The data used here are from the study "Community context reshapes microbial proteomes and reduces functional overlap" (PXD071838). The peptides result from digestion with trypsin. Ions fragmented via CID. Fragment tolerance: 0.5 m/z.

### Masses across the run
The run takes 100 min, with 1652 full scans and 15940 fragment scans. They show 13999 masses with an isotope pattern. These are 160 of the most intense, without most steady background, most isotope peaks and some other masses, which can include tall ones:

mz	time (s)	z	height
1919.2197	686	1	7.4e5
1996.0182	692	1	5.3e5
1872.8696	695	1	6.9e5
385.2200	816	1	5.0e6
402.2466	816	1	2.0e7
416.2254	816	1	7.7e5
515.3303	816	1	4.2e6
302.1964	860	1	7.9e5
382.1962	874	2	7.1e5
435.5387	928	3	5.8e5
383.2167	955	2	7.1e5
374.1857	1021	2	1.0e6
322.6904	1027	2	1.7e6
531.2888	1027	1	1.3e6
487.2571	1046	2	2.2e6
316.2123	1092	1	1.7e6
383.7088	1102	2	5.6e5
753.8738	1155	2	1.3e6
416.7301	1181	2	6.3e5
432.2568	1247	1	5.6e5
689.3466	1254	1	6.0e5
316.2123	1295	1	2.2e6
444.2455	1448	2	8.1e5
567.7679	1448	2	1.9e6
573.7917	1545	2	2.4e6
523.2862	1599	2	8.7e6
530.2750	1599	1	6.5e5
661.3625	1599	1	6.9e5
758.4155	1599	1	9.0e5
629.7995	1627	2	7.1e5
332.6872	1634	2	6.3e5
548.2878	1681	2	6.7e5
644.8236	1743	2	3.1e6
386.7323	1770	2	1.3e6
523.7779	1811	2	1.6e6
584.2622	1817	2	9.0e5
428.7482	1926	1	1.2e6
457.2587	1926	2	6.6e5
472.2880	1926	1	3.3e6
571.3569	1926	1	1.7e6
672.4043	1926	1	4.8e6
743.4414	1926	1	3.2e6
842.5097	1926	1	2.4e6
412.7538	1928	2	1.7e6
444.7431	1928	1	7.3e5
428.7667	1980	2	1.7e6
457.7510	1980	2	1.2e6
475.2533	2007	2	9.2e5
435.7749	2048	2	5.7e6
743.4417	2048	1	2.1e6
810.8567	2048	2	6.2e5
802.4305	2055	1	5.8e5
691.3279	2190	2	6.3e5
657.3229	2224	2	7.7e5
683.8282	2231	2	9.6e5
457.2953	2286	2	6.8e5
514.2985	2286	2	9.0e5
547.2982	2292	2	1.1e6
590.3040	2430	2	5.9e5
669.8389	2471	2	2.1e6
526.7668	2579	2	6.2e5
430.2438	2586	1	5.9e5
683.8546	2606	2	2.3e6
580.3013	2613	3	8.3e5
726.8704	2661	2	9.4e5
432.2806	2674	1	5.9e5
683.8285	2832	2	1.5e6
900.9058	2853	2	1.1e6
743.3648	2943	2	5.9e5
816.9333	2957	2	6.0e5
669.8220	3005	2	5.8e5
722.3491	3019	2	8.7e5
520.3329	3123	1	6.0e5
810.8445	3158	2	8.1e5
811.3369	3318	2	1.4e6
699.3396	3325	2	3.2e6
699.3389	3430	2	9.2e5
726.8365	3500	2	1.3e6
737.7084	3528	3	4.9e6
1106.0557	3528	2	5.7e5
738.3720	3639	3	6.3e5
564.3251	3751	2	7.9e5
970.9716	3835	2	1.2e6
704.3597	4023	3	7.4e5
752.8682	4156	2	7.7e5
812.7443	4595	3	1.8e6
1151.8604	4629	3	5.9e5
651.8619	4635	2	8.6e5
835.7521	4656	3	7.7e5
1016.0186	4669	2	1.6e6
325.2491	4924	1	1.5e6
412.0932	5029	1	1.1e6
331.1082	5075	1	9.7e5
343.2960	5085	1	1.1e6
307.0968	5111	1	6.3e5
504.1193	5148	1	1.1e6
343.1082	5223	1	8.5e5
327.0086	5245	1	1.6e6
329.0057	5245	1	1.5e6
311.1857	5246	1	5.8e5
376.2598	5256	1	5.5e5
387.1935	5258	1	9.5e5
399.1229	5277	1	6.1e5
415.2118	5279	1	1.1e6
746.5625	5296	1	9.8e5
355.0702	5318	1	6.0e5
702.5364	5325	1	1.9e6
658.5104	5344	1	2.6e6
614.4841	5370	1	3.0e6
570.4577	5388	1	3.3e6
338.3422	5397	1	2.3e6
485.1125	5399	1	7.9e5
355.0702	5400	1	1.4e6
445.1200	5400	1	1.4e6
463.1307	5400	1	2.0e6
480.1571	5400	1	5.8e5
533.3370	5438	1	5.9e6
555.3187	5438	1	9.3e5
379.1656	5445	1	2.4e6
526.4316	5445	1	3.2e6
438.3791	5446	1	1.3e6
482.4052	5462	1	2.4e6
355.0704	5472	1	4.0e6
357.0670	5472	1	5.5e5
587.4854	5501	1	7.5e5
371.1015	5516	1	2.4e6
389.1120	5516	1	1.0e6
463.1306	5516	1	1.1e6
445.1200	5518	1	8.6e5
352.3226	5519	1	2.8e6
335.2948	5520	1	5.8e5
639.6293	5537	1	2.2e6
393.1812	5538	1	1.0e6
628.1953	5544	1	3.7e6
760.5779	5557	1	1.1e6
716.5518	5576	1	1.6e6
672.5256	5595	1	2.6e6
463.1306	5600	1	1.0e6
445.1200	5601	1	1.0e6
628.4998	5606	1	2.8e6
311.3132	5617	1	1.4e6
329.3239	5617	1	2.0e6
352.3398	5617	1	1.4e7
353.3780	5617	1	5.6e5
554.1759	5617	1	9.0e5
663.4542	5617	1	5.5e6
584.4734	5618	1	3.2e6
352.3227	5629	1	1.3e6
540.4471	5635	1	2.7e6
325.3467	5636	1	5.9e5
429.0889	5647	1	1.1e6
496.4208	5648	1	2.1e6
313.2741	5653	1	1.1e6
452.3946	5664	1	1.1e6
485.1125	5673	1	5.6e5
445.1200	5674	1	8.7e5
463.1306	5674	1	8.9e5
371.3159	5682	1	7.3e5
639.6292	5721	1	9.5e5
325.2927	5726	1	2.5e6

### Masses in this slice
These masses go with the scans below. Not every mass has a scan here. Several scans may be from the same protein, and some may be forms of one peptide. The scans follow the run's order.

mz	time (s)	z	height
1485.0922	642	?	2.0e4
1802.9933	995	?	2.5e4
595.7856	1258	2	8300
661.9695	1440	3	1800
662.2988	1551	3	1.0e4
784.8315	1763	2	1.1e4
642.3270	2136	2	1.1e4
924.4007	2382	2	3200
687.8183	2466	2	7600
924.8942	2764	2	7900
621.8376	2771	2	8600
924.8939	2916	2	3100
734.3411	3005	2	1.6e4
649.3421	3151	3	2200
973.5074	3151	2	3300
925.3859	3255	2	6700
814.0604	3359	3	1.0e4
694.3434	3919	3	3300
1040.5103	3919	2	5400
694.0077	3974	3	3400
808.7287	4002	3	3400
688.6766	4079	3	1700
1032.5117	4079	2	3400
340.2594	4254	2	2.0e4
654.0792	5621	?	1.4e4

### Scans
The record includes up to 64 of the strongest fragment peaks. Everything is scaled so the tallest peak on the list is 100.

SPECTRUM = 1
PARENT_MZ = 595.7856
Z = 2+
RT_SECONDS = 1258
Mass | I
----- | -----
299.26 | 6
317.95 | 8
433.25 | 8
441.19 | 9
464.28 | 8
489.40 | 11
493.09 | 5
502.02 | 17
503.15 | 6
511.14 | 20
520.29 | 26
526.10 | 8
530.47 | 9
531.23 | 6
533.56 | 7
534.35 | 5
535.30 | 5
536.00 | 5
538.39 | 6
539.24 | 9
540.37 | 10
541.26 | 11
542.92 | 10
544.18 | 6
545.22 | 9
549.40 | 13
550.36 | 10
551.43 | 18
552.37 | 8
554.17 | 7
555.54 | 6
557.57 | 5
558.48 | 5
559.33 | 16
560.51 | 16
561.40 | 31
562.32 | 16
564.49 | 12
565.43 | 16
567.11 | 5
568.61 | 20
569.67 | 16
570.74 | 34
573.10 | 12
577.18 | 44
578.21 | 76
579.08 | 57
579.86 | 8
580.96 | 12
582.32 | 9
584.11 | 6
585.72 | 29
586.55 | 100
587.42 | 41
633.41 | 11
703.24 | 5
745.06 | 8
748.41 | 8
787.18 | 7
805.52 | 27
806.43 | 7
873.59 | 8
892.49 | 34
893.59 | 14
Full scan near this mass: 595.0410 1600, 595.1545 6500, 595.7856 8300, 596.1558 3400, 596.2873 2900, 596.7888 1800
Fragment assignments: 433.25 [y4], 520.29 [y5], 633.41 [y6], 748.41 [y7], 805.52 [y8], 892.49 [y9], 299.26 [b3], 873.59 [b9], 540.37 [b6-H2O], 541.26 [b6-NH3], 586.55 [precursor-H2O++], 806.43 [y8 isotope], 893.59 [y9 isotope]
Peptide: LGQSGDISDNGK
Reliability: 99%
Protein: SPFH domain / Band 7 family protein (SAMN02745229_00027, A0A1M5PLI6, Butyrivibrio fibrisolvens)

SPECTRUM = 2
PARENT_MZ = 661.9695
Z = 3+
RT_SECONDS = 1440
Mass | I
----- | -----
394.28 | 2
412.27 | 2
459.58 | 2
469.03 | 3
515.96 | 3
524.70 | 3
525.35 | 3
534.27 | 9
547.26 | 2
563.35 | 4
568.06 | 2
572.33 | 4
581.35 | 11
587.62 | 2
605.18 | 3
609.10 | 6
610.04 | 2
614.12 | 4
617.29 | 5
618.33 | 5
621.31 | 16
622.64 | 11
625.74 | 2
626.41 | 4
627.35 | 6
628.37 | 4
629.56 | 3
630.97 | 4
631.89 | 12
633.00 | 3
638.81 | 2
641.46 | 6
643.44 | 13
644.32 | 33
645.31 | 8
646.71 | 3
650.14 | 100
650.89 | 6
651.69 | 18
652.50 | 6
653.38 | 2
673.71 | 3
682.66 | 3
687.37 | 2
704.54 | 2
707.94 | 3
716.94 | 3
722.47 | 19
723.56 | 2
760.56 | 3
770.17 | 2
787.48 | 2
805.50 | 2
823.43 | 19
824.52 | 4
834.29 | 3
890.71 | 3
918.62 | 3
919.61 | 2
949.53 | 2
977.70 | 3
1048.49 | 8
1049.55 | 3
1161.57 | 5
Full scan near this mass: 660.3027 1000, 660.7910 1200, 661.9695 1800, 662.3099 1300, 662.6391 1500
Fragment assignments: 534.27 [y5], 621.31 [y6], 722.47 [y7], 823.43 [y8], 626.41 [y12++], 618.33 [b6], 1048.49 [b10], 1161.57 [b11], 581.35 [b11++], 631.89 [b12++], 723.56 [y7 isotope], 824.52 [y8 isotope], 1049.55 [b10 isotope]
Peptide: VSTKDSDEDALTTSSENGK
Reliability: 99%
Protein: ABC-type Na+ efflux pump, permease component (SAMN02745229_03654, A0A1M6E468, Butyrivibrio fibrisolvens)

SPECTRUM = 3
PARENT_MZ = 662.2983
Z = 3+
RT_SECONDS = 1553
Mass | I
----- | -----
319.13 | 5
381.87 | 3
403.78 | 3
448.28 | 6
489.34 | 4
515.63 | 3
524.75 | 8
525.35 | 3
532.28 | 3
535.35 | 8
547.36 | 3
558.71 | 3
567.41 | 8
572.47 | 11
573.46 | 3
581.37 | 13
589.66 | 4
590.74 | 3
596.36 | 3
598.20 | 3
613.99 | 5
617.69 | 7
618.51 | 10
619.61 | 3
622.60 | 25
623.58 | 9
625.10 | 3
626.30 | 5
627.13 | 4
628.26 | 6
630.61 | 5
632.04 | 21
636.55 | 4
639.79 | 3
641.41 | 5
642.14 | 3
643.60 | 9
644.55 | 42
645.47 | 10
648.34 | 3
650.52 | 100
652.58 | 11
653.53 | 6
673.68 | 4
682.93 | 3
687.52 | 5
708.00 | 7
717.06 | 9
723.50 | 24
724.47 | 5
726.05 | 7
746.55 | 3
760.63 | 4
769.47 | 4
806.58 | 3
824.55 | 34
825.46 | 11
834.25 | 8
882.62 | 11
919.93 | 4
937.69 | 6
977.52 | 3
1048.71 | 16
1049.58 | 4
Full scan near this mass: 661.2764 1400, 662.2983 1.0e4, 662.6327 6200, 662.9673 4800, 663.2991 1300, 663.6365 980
Compared with scan 2, the neutral mass is about 0.99 Da heavier. The peaks in common include that scan's b6, b10, b11++ and b12++.
Fragment assignments: 448.28 [y4], 535.35 [y5], 622.60 [y6], 723.50 [y7], 824.55 [y8], 937.69 [y9], 618.51 [b6], 977.52 [b9], 489.34 [b9++], 1048.71 [b10], 581.37 [b11++], 632.04 [b12++], 726.05 [b14++], 769.47 [b15++], 572.47 [b11-H2O++], 717.06 [b14-H2O++], 882.62 [b17-H2O++], 619.61 [b6 isotope], 623.58 [y6 isotope], 724.47 [y7 isotope], 825.46 [y8 isotope], 1049.58 [b10 isotope]
Peptide: VSTKDSDEDALTTSSEN(deam)GK
Reliability: 95%
Protein: ABC-type Na+ efflux pump, permease component (SAMN02745229_03654, A0A1M6E468, Butyrivibrio fibrisolvens)

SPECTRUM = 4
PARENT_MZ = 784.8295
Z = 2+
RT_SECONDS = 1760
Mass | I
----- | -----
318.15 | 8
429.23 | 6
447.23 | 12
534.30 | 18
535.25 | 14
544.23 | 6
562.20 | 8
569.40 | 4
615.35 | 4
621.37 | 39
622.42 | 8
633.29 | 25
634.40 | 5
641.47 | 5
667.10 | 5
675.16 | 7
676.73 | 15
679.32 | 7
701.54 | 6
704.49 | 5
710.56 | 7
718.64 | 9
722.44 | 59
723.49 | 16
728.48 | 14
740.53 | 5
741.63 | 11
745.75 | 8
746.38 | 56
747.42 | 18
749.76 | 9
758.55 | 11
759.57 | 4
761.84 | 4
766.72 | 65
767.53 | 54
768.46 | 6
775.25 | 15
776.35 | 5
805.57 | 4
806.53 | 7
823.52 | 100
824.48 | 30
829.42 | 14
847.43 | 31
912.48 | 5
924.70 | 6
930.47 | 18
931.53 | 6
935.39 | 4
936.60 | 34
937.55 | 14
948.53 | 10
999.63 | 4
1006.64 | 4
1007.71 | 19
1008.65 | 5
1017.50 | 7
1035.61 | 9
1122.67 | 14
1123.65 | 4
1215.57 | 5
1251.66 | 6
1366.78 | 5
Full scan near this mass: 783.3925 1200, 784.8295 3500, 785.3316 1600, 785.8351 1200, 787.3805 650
Relative to scan 2, this peptide measures about 415.24 Da lighter. Recurring here: scan 2's y5, y6, y7 and y8. Moved by the same mass: scan 2's b10 to 633.29 (b6 here), b11 to 746.38 (b7 here).
Fragment assignments: 534.30 [y5], 621.37 [y6], 722.44 [y7], 823.52 [y8], 936.60 [y9], 1007.71 [y10], 1122.67 [y11], 1366.78 [y13], 318.15 [b3], 562.20 [b5], 633.29 [b6], 746.38 [b7], 847.43 [b8], 948.53 [b9], 1035.61 [b10], 704.49 [y7-H2O], 805.57 [y8-H2O], 806.53 [y8-NH3], 718.64 [y14-H2O++], 429.23 [b4-H2O], 544.23 [b5-H2O], 615.35 [b6-H2O], 728.48 [b7-H2O], 829.42 [b8-H2O], 930.47 [b9-H2O], 1017.50 [b10-H2O], 447.23 [b4 or y4], 622.42 [y6 isotope], 634.40 [b6 isotope], 723.49 [y7 isotope], 747.42 [b7 isotope], 824.48 [y8 isotope], 931.53 [b9-H2O isotope], 937.55 [y9 isotope], 1008.65 [y10 isotope], 1123.65 [y11 isotope]
Peptide: DSDEDALTTSSENGK
Reliability: 99%
Protein: ABC-type Na+ efflux pump, permease component (SAMN02745229_03654, A0A1M6E468, Butyrivibrio fibrisolvens)

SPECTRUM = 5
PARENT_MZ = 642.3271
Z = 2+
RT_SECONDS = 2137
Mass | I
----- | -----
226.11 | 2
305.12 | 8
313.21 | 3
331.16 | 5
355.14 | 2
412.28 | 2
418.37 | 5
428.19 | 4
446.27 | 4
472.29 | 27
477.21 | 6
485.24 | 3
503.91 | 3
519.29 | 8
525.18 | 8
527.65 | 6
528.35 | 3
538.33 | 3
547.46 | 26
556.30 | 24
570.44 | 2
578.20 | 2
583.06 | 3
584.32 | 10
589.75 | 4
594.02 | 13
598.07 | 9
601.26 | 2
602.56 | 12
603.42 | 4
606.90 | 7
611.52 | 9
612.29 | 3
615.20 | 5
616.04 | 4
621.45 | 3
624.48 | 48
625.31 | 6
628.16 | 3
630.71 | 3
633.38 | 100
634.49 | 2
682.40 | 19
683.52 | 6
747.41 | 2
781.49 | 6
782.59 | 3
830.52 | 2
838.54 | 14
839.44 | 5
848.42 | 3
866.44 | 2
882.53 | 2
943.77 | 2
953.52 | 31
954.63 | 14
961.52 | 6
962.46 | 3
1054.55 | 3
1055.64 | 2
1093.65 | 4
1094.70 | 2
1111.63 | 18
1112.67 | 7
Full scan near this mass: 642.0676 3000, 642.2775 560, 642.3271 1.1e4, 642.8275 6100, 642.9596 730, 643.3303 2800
Fragment assignments: 305.12 [y3], 418.37 [y4], 519.29 [y5], 682.40 [y6], 781.49 [y7], 838.54 [y8], 953.52 [y9], 1054.55 [y10], 1111.63 [y11], 556.30 [y11++], 606.90 [y12++], 331.16 [b4], 446.27 [b5], 866.44 [b9], 1093.65 [y11-H2O], 547.46 [y11-H2O++], 598.07 [y12-H2O++], 313.21 [b4-H2O], 428.19 [b5-H2O], 485.24 [b6-H2O], 584.32 [b7-H2O], 747.41 [b8-H2O], 848.42 [b9-H2O], 961.52 [b10-H2O], 633.38 [precursor-H2O++], 683.52 [y6 isotope], 782.59 [y7 isotope], 839.44 [y8 isotope], 954.63 [y9 isotope], 1055.64 [y10 isotope], 1094.70 [y11-H2O isotope], 1112.67 [y11 isotope]
Peptide: ATGTN(deam)GVYTIGTK
Reliability: 99%
Protein: Beta-xylanase (SAMN02745229_03062, A0A1M6B0Z7, Butyrivibrio fibrisolvens)

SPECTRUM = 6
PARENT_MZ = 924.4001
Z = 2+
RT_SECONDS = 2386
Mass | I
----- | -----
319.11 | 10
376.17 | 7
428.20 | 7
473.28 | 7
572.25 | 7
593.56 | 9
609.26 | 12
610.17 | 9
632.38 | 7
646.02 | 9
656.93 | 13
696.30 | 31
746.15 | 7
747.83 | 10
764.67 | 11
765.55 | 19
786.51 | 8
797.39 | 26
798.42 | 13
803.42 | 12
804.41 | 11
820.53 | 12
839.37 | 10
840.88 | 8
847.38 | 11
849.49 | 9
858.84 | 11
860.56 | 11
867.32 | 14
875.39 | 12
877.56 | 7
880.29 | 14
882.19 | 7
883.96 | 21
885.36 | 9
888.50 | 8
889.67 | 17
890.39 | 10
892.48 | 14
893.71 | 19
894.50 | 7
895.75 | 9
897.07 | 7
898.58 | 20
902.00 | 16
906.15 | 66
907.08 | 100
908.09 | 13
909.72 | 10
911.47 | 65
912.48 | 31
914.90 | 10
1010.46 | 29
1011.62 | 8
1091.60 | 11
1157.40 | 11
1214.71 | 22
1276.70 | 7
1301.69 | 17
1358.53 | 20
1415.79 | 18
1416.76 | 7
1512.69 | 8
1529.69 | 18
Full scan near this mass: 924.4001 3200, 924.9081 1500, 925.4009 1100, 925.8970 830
Fragment assignments: 609.26 [y5], 696.30 [y6], 797.39 [y7], 911.47 [y8], 1010.46 [y9], 1214.71 [y11], 1301.69 [y12], 1358.53 [y13], 1415.79 [y14], 1529.69 [y15], 765.55 [y15++], 319.11 [b3], 1512.69 [y15-NH3], 473.28 [b5-NH3], 798.42 [y7 isotope], 912.48 [y8 isotope], 1011.62 [y9 isotope], 1416.76 [y14 isotope]
Peptide: NGFNGGSGFVNTSTM(ox)DAR
Reliability: 99%
Protein: Beta-xylanase (SAMN02745229_03062, A0A1M6B0Z7, Butyrivibrio fibrisolvens)

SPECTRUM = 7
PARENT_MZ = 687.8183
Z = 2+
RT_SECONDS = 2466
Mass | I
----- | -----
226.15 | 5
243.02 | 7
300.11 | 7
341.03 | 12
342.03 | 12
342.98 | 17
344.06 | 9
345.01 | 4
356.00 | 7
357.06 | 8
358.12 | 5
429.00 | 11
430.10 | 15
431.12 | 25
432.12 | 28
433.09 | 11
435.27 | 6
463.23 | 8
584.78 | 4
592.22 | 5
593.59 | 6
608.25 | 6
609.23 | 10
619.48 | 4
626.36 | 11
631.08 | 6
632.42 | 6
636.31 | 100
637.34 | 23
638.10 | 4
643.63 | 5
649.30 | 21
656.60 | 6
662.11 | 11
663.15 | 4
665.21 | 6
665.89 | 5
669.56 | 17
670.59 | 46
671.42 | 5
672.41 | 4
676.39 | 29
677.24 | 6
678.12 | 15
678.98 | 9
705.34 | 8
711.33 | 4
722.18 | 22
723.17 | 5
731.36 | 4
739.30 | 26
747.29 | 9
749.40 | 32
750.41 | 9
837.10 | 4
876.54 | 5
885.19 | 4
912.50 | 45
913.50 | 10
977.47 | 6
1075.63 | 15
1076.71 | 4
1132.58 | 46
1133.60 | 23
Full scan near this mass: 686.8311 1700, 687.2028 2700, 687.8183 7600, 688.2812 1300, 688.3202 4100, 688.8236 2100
Fragment assignments: 636.31 [y5], 749.40 [y6], 912.50 [y7], 1075.63 [y8], 1132.58 [y9], 631.08 [y10++], 243.02 [b2], 300.11 [b3], 463.23 [b4], 626.36 [b5], 739.30 [b6], 731.36 [y6-H2O], 226.15 [b2-NH3], 608.25 [b5-H2O], 609.23 [b5-NH3], 435.27 [a4], 637.34 [y5 isotope], 750.41 [y6 isotope], 913.50 [y7 isotope], 1076.71 [y8 isotope], 1133.60 [y9 isotope]
Peptide: NQGYYIPDNYK
Reliability: 99%
Protein: Beta-xylanase (SAMN02745229_03062, A0A1M6B0Z7, Butyrivibrio fibrisolvens)

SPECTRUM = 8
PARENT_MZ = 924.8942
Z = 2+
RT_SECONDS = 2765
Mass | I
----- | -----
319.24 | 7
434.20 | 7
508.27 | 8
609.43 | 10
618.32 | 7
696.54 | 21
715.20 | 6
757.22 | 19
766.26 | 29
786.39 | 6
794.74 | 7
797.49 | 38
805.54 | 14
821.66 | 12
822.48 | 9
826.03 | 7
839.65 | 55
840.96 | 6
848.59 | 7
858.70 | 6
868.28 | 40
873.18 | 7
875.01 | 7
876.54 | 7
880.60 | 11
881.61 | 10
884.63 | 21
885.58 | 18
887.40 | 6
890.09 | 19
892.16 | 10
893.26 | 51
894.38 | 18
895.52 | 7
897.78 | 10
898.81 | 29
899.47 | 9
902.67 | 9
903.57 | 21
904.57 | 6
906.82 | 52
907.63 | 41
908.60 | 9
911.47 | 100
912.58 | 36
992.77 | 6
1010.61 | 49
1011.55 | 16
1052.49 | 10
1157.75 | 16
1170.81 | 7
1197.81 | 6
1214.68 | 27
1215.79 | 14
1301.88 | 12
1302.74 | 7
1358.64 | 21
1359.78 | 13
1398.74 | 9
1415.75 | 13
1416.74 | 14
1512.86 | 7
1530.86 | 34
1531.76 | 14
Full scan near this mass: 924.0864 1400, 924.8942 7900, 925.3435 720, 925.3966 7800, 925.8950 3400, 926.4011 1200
Relative to scan 6, this peptide measures about 0.99 Da heavier. Recurring here: that scan's y6, y7, y8, y9, y11, y12, y13 and y14.
Fragment assignments: 508.27 [y4], 609.43 [y5], 696.54 [y6], 797.49 [y7], 911.47 [y8], 1010.61 [y9], 1157.75 [y10], 1214.68 [y11], 1301.88 [y12], 1358.64 [y13], 1415.75 [y14], 1530.86 [y15], 766.26 [y15++], 868.28 [y17++], 319.24 [b3], 434.20 [b4], 1052.49 [b11], 992.77 [y9-H2O], 1197.81 [y11-NH3], 1398.74 [y14-NH3], 1512.86 [y15-H2O], 618.32 [b7-NH3], 839.65 [y16++ or b9], 912.58 [y8 isotope], 1011.55 [y9 isotope], 1215.79 [y11 isotope], 1302.74 [y12 isotope], 1359.78 [y13 isotope], 1416.74 [y14 isotope], 1531.76 [y15 isotope]
Peptide: NGFN(deam)GGSGFVNTSTM(ox)DAR
Reliability: 95%
Protein: Beta-xylanase (SAMN02745229_03062, A0A1M6B0Z7, Butyrivibrio fibrisolvens)

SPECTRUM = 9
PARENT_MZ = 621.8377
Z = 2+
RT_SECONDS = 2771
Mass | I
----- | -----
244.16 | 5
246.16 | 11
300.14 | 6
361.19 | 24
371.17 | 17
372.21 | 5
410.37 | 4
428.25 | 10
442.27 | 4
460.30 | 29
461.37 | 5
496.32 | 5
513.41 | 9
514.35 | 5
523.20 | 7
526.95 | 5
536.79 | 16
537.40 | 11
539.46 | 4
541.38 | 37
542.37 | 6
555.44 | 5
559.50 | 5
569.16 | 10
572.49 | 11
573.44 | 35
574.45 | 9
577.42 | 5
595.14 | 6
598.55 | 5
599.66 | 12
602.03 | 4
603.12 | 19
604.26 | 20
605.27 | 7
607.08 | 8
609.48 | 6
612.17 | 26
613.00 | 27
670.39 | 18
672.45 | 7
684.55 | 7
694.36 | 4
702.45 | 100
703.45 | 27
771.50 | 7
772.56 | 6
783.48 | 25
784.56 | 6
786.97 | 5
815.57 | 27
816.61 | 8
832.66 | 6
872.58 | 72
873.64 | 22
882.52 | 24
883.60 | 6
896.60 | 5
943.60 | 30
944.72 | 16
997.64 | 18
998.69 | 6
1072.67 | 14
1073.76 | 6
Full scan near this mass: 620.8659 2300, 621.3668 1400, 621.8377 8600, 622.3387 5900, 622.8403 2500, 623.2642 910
Fragment assignments: 246.16 [y2], 361.19 [y3], 460.30 [y4], 573.44 [y5], 702.45 [y6], 815.57 [y7], 872.58 [y8], 943.60 [y9], 1072.67 [y10], 536.79 [y10++], 572.49 [y11++], 300.14 [b3], 371.17 [b4], 428.25 [b5], 541.38 [b6], 670.39 [b7], 783.48 [b8], 882.52 [b9], 997.64 [b10], 442.27 [y4-H2O], 555.44 [y5-H2O], 410.37 [b5-H2O], 513.41 [a6], 613.00 [precursor-H2O++], 372.21 [b4 isotope], 461.37 [y4 isotope], 542.37 [b6 isotope], 574.45 [y5 isotope], 703.45 [y6 isotope], 784.56 [b8 isotope], 816.61 [y7 isotope], 873.64 [y8 isotope], 883.60 [b9 isotope], 944.72 [y9 isotope], 998.69 [b10 isotope], 1073.76 [y10 isotope]
Peptide: VAEAGIEIVDAR
Reliability: 99%
Protein: SPFH domain / Band 7 family protein (SAMN02745229_00027, A0A1M5PLI6, Butyrivibrio fibrisolvens)

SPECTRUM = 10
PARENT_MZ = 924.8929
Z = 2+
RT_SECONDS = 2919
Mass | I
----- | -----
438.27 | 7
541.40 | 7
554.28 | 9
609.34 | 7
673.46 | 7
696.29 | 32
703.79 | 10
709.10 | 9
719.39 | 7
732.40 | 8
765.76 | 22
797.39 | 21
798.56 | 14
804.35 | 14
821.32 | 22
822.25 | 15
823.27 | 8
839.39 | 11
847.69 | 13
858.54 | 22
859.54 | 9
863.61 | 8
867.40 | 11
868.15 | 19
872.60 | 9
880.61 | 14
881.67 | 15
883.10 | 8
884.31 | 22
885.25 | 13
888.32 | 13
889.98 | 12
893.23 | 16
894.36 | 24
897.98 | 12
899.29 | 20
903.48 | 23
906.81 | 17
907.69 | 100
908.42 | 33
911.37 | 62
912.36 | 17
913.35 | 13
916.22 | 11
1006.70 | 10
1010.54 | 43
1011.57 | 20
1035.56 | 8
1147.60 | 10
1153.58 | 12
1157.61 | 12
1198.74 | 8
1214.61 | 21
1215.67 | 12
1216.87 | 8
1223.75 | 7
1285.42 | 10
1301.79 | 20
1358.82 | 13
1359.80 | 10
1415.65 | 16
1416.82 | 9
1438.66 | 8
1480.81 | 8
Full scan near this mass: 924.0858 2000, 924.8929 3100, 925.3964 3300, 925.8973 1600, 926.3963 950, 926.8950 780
Same precursor as scan 8, but 3 min later. A modification may sit on another residue here, which would move the fragments between the two sites. Shared peaks include scan 8's y5, y6, y7, y8, y9, y10, y11 and y14.
Fragment assignments: 609.34 [y5], 696.29 [y6], 797.39 [y7], 911.37 [y8], 1010.54 [y9], 1157.61 [y10], 1214.61 [y11], 1415.65 [y14], 867.40 [y17++], 839.39 [b9], 1153.58 [b12], 894.36 [y8-NH3], 821.32 [b9-H2O], 1035.56 [b11-NH3], 916.22 [precursor-H2O++], 798.56 [y7 isotope], 822.25 [b9-H2O isotope], 912.36 [y8 isotope], 1011.57 [y9 isotope], 1215.67 [y11 isotope], 1416.82 [y14 isotope]
Peptide: N(deam)GFNGGSGFVNTSTM(ox)DAR
Reliability: 55%
Other contenders: NGFN(deam)GGSGFVNTSTM(ox)DAR (prob. 40%)
The fragments leave the site open.
Protein: Beta-xylanase (SAMN02745229_03062, A0A1M6B0Z7, Butyrivibrio fibrisolvens)

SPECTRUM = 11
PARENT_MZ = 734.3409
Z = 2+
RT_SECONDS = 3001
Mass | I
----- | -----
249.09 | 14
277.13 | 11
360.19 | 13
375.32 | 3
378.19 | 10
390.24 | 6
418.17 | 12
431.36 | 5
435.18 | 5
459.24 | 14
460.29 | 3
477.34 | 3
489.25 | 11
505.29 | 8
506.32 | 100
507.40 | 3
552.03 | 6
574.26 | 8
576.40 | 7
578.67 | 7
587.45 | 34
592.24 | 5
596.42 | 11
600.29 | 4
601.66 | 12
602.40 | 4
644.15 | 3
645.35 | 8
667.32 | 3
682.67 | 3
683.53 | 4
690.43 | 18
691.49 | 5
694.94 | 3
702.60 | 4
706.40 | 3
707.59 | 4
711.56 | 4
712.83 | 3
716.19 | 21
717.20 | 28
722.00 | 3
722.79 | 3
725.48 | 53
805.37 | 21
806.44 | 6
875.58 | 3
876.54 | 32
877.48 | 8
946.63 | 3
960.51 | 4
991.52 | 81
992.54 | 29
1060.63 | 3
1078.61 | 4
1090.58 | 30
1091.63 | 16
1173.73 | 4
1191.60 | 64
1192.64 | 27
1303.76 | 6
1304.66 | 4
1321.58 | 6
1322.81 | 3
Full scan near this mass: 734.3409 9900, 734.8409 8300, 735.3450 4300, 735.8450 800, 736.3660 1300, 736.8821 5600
Fragment assignments: 390.24 [y3], 505.29 [y4], 576.40 [y5], 690.43 [y6], 805.37 [y7], 876.54 [y8], 991.52 [y9], 1090.58 [y10], 1191.60 [y11], 596.42 [y11++], 277.13 [b2], 378.19 [b3], 477.34 [b4], 592.24 [b5], 1078.61 [b10], 1321.58 [b12], 587.45 [y11-H2O++], 360.19 [b3-H2O], 459.24 [b4-H2O], 574.26 [b5-H2O], 645.35 [b6-H2O], 875.58 [b8-NH3], 1060.63 [b10-H2O], 1303.76 [b12-H2O], 249.09 [a2], 725.48 [precursor-H2O++], 691.49 [y6 isotope], 806.44 [y7 isotope], 877.48 [y8 isotope], 992.54 [y9 isotope], 1091.63 [y10 isotope], 1192.64 [y11 isotope]
Peptide: YLTVDADNADGWK
Reliability: 99%
Protein: Beta-xylanase (SAMN02745229_03062, A0A1M6B0Z7, Butyrivibrio fibrisolvens)

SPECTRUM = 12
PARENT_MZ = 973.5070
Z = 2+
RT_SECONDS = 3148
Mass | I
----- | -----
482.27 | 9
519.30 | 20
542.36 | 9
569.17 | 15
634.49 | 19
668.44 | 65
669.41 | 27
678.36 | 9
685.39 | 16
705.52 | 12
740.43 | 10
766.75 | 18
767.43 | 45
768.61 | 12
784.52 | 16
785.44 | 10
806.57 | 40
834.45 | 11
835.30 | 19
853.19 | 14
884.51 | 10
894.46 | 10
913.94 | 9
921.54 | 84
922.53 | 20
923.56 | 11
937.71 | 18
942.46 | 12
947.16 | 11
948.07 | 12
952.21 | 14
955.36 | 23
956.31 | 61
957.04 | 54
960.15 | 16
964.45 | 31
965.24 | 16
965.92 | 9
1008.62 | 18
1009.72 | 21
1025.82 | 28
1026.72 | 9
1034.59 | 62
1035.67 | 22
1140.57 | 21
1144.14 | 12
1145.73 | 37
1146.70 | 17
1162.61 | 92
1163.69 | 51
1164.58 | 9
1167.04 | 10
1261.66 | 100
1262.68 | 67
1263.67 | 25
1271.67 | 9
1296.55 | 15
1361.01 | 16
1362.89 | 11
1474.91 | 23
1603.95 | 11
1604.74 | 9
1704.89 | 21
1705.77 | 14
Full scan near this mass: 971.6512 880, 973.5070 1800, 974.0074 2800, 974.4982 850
Fragment assignments: 519.30 [y5], 634.49 [y6], 705.52 [y7], 806.57 [y8], 921.54 [y9], 1034.59 [y10], 1162.61 [y11], 1261.66 [y12], 1361.01 [y13], 1474.91 [y14], 1603.95 [y15], 1704.89 [y16], 853.19 [y16++], 685.39 [b6], 784.52 [b7], 1140.57 [b10], 569.17 [b5-NH3], 668.44 [b6-NH3], 767.43 [b7-NH3], 894.46 [b8-H2O], 1008.62 [b9-NH3], 884.51 [a8], 964.45 [precursor-H2O++], 669.41 [b6-NH3 isotope], 768.61 [b7-NH3 isotope], 785.44 [b7 isotope], 922.53 [y9 isotope], 1035.67 [y10 isotope], 1163.69 [y11 isotope], 1262.68 [y12 isotope], 1705.77 [y16 isotope]
Peptide: QITENVVQLDTADSATIK
Reliability: 99%
Protein: Tellurium resistance protein TerY (PRMUPPPA20_25460, A0AA37I4P4, Xylanibacter ruminicola)

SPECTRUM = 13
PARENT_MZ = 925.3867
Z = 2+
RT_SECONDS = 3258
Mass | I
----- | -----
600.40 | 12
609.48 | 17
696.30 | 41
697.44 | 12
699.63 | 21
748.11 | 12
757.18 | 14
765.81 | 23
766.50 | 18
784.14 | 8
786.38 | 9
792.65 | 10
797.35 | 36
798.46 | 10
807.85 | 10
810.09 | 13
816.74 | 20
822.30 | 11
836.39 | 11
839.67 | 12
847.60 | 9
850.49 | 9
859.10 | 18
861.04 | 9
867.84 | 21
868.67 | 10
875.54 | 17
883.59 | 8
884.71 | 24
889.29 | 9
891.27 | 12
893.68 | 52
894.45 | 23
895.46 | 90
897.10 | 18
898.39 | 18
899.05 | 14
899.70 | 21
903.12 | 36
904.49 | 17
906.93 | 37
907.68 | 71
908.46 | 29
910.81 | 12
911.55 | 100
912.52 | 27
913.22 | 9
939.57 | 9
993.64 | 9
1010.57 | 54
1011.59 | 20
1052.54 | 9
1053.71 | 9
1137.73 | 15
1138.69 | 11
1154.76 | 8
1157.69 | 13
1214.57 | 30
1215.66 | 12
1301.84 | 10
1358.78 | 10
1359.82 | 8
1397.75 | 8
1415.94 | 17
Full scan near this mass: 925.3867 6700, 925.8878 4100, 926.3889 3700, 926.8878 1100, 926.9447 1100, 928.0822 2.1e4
Compared with scan 8, the neutral mass is about 0.99 Da heavier. Recurring here: that scan's y6, y7, y8, y9, y10, y11, y15++ and y17++.
Fragment assignments: 696.30 [y6], 797.35 [y7], 911.55 [y8], 1010.57 [y9], 1157.69 [y10], 1214.57 [y11], 765.81 [y15++], 867.84 [y17++], 1397.75 [y14-H2O], 822.30 [b9-H2O], 697.44 [y6 isotope], 798.46 [y7 isotope], 912.52 [y8 isotope], 1011.59 [y9 isotope], 1215.66 [y11 isotope]
Peptide: N(deam)GFN(deam)GGSGFVNTSTM(ox)DAR
Reliability: 95%
Protein: Beta-xylanase (SAMN02745229_03062, A0A1M6B0Z7, Butyrivibrio fibrisolvens)

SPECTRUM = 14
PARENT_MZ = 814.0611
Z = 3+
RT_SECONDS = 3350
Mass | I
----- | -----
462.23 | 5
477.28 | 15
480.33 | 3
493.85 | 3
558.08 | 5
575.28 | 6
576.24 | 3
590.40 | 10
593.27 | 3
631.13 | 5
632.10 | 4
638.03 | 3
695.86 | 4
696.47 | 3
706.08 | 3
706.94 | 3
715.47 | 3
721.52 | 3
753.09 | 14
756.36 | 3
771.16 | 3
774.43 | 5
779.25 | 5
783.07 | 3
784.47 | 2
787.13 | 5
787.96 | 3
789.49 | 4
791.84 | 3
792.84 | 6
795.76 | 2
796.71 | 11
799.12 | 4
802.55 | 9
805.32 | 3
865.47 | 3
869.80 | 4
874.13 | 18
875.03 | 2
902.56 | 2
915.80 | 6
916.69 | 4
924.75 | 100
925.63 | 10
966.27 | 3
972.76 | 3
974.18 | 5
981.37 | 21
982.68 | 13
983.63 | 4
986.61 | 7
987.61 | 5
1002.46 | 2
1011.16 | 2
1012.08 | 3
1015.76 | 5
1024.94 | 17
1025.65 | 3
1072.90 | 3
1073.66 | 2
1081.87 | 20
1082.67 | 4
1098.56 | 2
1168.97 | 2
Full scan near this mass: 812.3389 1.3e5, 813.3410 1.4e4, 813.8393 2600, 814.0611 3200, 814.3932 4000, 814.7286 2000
Fragment assignments: 477.28 [y5], 590.40 [y6], 774.43 [y8], 986.61 [y10], 753.09 [y14++], 874.13 [y16++], 924.75 [y17++], 981.37 [y18++], 1024.94 [y19++], 1081.87 [y20++], 480.33 [b4], 593.27 [b5], 982.68 [b17++], 462.23 [b4-H2O], 987.61 [y10 isotope]
Peptide: DYNSITLENEM(ox)KPDALLGSSAR
Reliability: 99%
Protein: Beta-xylanase (SAMN02745229_03062, A0A1M6B0Z7, Butyrivibrio fibrisolvens)

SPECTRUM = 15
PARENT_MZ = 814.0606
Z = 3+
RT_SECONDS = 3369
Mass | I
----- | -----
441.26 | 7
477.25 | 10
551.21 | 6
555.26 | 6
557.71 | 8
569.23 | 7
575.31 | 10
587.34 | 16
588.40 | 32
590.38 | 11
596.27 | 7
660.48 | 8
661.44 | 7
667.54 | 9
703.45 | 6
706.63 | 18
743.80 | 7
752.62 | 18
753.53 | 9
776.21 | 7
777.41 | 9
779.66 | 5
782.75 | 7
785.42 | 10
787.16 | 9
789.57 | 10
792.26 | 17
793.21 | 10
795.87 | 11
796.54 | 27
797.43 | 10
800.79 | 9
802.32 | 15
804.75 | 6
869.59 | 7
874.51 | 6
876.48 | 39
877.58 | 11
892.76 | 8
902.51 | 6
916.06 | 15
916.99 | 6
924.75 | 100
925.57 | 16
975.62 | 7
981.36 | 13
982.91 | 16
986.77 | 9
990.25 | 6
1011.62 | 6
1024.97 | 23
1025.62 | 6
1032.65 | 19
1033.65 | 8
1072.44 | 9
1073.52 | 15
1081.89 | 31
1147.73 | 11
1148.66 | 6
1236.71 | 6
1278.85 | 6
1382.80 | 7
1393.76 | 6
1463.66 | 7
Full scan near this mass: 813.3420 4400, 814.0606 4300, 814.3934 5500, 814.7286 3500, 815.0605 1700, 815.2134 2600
Same precursor as scan 14 and at about the same time. The peaks in common include that scan's b17++, y5, y6, y10, y17++, y18++, y19++ and y20++.
Fragment assignments: 477.25 [y5], 590.38 [y6], 703.45 [y7], 986.77 [y10], 557.71 [y11++], 924.75 [y17++], 981.36 [y18++], 1024.97 [y19++], 1081.89 [y20++], 869.59 [b15++], 982.91 [b17++], 575.31 [b5-H2O]
Peptide: DYNSITLENEM(ox)KPDALLGSSAR
Reliability: 99%
Protein: Beta-xylanase (SAMN02745229_03062, A0A1M6B0Z7, Butyrivibrio fibrisolvens)

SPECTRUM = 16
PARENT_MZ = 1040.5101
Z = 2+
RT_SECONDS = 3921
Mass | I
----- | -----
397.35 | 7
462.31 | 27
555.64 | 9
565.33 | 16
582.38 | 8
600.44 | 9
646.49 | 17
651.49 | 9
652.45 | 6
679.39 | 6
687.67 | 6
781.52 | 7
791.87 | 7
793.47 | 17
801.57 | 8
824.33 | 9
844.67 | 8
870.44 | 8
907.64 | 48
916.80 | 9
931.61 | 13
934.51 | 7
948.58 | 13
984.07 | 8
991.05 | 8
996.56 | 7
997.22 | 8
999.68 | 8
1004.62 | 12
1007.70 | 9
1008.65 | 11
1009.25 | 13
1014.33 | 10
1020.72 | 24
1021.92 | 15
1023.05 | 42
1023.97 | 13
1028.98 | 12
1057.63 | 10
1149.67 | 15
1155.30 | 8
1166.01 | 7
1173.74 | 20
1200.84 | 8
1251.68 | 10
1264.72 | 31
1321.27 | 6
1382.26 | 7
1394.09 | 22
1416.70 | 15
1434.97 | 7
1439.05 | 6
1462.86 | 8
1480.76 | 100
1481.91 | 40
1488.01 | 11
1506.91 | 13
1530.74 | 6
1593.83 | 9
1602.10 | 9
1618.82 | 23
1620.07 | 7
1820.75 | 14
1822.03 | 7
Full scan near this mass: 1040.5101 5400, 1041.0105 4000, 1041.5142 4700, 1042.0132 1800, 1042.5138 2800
Fragment assignments: 462.31 [y4], 646.49 [y6], 793.47 [y7], 907.64 [y8], 1020.72 [y9], 1149.67 [y10], 1264.72 [y11], 1480.76 [y13], 1593.83 [y14], 948.58 [y17++], 984.07 [y18++], 600.44 [b6], 687.67 [b7], 931.61 [b9], 1173.74 [b11], 1618.82 [b15], 1462.86 [y13-H2O], 582.38 [b6-H2O], 1416.70 [b13-H2O], 1021.92 [y9 isotope], 1481.91 [y13 isotope]
Peptide: IASTNISEDELNM(ox)AISDIK
Reliability: 99%
Protein: ABC-type Na+ efflux pump, permease component (SAMN02745229_03654, A0A1M6E468, Butyrivibrio fibrisolvens)

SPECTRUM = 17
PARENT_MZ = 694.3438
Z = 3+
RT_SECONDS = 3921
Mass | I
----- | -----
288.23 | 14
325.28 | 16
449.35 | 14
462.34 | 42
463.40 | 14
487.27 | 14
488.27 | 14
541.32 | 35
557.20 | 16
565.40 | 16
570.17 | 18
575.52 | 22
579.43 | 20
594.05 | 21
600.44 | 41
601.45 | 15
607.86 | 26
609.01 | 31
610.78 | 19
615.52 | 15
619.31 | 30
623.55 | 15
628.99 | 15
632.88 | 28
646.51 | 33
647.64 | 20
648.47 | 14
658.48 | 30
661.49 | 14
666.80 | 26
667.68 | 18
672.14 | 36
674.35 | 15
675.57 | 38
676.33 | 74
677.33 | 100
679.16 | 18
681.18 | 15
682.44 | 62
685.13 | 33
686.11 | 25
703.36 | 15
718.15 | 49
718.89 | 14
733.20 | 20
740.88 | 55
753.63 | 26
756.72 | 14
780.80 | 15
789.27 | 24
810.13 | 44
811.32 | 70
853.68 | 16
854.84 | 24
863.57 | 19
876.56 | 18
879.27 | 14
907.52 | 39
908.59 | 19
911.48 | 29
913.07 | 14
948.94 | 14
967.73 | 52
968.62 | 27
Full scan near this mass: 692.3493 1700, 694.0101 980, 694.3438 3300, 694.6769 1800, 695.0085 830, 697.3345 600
Fragment assignments: 462.34 [y4], 646.51 [y6], 907.52 [y8], 632.88 [y11++], 740.88 [y13++], 854.84 [y15++], 487.27 [b5], 600.44 [b6], 718.15 [b13++], 753.63 [b14++], 810.13 [b15++], 853.68 [b16++], 967.73 [b18++], 575.52 [y5 or y10++], 463.40 [y4 isotope], 601.45 [b6 isotope], 908.59 [y8 isotope]
Peptide: IASTNISEDELNM(ox)AISDIK picked at isotope +1
Reliability: 90%
Other contenders: IASTN(deam)ISEDELNM(ox)AISDIK (prob. 5%)
The 1 Da shift has two readings: isotope or deamidation.
Protein: ABC-type Na+ efflux pump, permease component (SAMN02745229_03654, A0A1M6E468, Butyrivibrio fibrisolvens)

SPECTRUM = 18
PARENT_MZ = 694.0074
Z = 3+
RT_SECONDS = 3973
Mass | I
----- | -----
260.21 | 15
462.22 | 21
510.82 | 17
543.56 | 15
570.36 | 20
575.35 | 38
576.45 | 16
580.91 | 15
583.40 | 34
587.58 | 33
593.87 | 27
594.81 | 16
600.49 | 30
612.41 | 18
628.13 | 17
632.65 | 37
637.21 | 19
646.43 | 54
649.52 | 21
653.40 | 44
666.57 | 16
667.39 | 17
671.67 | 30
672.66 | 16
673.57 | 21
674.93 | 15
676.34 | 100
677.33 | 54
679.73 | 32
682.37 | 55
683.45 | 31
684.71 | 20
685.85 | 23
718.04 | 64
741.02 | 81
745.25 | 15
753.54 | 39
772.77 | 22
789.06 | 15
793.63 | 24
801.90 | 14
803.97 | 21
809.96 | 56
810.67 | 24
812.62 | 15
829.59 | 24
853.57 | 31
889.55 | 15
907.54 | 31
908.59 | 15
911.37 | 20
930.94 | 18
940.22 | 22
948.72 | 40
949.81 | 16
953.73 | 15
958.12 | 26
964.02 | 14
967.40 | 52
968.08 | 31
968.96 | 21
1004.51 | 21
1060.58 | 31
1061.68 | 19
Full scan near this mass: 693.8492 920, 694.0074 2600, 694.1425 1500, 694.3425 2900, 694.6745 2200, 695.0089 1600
The same neutral mass as scan 16, at another charge. Recurring here: that scan's b6, y4, y6, y7, y8 and y17++.
Fragment assignments: 260.21 [y2], 462.22 [y4], 646.43 [y6], 793.63 [y7], 907.54 [y8], 510.82 [y9++], 632.65 [y11++], 741.02 [y13++], 948.72 [y17++], 600.49 [b6], 1060.58 [b10], 587.58 [b11++], 718.04 [b13++], 753.54 [b14++], 809.96 [b15++], 853.57 [b16++], 967.40 [b18++], 889.55 [y8-H2O], 583.40 [b6-NH3], 575.35 [y5 or y10++], 908.59 [y8 isotope], 1061.68 [b10 isotope]
Peptide: IASTNISEDELNM(ox)AISDIK
Reliability: 99%
Protein: ABC-type Na+ efflux pump, permease component (SAMN02745229_03654, A0A1M6E468, Butyrivibrio fibrisolvens)

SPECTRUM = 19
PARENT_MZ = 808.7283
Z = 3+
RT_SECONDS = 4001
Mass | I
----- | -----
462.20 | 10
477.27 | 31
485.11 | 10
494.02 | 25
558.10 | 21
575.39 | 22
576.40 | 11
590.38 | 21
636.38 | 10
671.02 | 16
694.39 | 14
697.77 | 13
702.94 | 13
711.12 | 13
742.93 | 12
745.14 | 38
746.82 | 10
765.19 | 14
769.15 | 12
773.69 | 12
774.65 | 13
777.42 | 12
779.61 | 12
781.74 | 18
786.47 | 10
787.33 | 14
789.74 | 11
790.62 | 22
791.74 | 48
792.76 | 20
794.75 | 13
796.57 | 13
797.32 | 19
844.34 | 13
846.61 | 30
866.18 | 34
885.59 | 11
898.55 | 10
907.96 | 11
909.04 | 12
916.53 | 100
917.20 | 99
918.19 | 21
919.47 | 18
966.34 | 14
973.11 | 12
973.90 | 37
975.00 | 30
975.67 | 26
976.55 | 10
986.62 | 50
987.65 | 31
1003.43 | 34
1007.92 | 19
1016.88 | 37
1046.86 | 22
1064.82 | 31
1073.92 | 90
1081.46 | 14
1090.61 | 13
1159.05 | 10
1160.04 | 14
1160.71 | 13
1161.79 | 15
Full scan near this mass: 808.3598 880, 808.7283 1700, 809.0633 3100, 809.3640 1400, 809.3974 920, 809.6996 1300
Relative to scan 15, the neutral mass is about 16.00 Da lighter. Shared peaks include scan 15's y5, y6, y10 and y11++. Moved by the same mass, divided by the ion's charge: scan 15's y17++ to 916.53, y18++ to 973.11, y19++ to 1016.88, y20++ to 1073.92.
Fragment assignments: 477.27 [y5], 590.38 [y6], 774.65 [y8], 986.62 [y10], 558.10 [y11++], 745.14 [y14++], 866.18 [y16++], 916.53 [y17++], 973.11 [y18++], 1016.88 [y19++], 1073.92 [y20++], 694.39 [b6], 1003.43 [b18++], 1046.86 [b19++], 462.20 [b4-H2O], 919.47 [b8-NH3], 987.65 [y10 isotope]
Peptide: DYNSITLENEMKPDALLGSSAR
Reliability: 99%
Protein: Beta-xylanase (SAMN02745229_03062, A0A1M6B0Z7, Butyrivibrio fibrisolvens)

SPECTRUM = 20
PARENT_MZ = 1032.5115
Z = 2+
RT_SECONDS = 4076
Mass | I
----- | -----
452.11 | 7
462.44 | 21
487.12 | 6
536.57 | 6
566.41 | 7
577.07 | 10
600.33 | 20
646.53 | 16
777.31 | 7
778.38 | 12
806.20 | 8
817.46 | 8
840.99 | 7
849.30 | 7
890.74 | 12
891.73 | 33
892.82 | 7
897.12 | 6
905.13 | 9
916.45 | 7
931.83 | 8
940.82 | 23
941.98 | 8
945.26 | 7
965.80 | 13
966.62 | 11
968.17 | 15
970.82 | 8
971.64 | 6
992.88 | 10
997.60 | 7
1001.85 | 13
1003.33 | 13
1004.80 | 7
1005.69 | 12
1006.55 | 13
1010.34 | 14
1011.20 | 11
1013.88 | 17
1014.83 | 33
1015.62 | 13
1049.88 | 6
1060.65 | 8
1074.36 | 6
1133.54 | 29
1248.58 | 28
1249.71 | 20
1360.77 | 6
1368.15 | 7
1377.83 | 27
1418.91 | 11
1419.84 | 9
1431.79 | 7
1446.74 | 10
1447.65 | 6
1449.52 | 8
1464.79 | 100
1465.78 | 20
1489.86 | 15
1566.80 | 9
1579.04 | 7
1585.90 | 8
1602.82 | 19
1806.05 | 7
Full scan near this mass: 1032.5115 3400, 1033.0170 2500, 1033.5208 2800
Compared with scan 18, the neutral mass is about 15.99 Da lighter. Recurring here: that scan's b6, b10, y4 and y6. Moved by the same mass, divided by the ion's charge: that scan's y7 to 777.31, y8 to 891.73, y17++ to 940.82.
Fragment assignments: 462.44 [y4], 646.53 [y6], 777.31 [y7], 891.73 [y8], 1004.80 [y9], 1133.54 [y10], 1248.58 [y11], 1377.83 [y12], 1464.79 [y13], 897.12 [y16++], 940.82 [y17++], 600.33 [b6], 1060.65 [b10], 1418.91 [b13], 1489.86 [b14], 1602.82 [b15], 1360.77 [y12-NH3], 1446.74 [y13-H2O], 1585.90 [b15-NH3], 892.82 [y8 isotope], 1249.71 [y11 isotope], 1419.84 [b13 isotope], 1447.65 [y13-H2O isotope], 1465.78 [y13 isotope]
Peptide: IASTNISEDELNMAISDIK
Reliability: 99%
Protein: ABC-type Na+ efflux pump, permease component (SAMN02745229_03654, A0A1M6E468, Butyrivibrio fibrisolvens)

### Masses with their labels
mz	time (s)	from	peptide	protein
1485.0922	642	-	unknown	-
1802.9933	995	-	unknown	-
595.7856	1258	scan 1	LGQSGDISDNGK	SPFH domain / Band 7 family protein (A0A1M5PLI6)
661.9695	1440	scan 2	VSTKDSDEDALTTSSENGK	ABC-type Na+ efflux pump, permease component (A0A1M6E468)
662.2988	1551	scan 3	VSTKDSDEDALTTSSEN(deam)GK	ABC-type Na+ efflux pump, permease component (A0A1M6E468)
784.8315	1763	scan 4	DSDEDALTTSSENGK	ABC-type Na+ efflux pump, permease component (A0A1M6E468)
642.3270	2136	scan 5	ATGTN(deam)GVYTIGTK	Beta-xylanase (A0A1M6B0Z7)
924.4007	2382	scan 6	NGFNGGSGFVNTSTM(ox)DAR	Beta-xylanase (A0A1M6B0Z7)
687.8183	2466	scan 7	NQGYYIPDNYK	Beta-xylanase (A0A1M6B0Z7)
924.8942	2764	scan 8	NGFN(deam)GGSGFVNTSTM(ox)DAR	Beta-xylanase (A0A1M6B0Z7)
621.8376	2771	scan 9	VAEAGIEIVDAR	SPFH domain / Band 7 family protein (A0A1M5PLI6)
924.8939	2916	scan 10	N(deam)GFNGGSGFVNTSTM(ox)DAR (site uncertain)	Beta-xylanase (A0A1M6B0Z7)
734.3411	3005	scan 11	YLTVDADNADGWK	Beta-xylanase (A0A1M6B0Z7)
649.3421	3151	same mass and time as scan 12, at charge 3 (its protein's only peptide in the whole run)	QITENVVQLDTADSATIK	Tellurium resistance protein TerY (A0AA37I4P4) (rests on one peptide)
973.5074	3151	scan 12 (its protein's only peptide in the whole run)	QITENVVQLDTADSATIK	Tellurium resistance protein TerY (A0AA37I4P4) (rests on one peptide)
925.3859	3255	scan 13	N(deam)GFN(deam)GGSGFVNTSTM(ox)DAR	Beta-xylanase (A0A1M6B0Z7)
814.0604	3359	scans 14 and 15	DYNSITLENEM(ox)KPDALLGSSAR	Beta-xylanase (A0A1M6B0Z7)
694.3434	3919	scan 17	IASTNISEDELNM(ox)AISDIK picked at isotope +1	ABC-type Na+ efflux pump, permease component (A0A1M6E468)
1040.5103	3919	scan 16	IASTNISEDELNM(ox)AISDIK	ABC-type Na+ efflux pump, permease component (A0A1M6E468)
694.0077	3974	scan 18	IASTNISEDELNM(ox)AISDIK	ABC-type Na+ efflux pump, permease component (A0A1M6E468)
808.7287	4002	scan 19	DYNSITLENEMKPDALLGSSAR	Beta-xylanase (A0A1M6B0Z7)
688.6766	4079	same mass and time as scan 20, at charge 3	IASTNISEDELNMAISDIK	ABC-type Na+ efflux pump, permease component (A0A1M6E468)
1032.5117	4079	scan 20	IASTNISEDELNMAISDIK	ABC-type Na+ efflux pump, permease component (A0A1M6E468)
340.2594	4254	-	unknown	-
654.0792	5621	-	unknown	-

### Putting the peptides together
- Scans 1 and 9: 2 peptides of SPFH domain / Band 7 family protein (SAMN02745229_00027, A0A1M5PLI6, Butyrivibrio fibrisolvens). These scans cover residues 114-125 and 254-265 of its 350 residues.
- Scans 2, 3, 4, 16, 17, 18 and 20: 3 peptides of ABC-type Na+ efflux pump, permease component (SAMN02745229_03654, A0A1M6E468, Butyrivibrio fibrisolvens). These scans cover residues 157-175 and 444-462 of its 776 residues.
- Scans 5, 6, 7, 8, 10, 11, 13, 14, 15 and 19: 5 peptides of Beta-xylanase (SAMN02745229_03062, A0A1M6B0Z7, Butyrivibrio fibrisolvens). These scans cover residues 72-93, 102-112, 156-173, 432-444 and 510-522 of its 685 residues.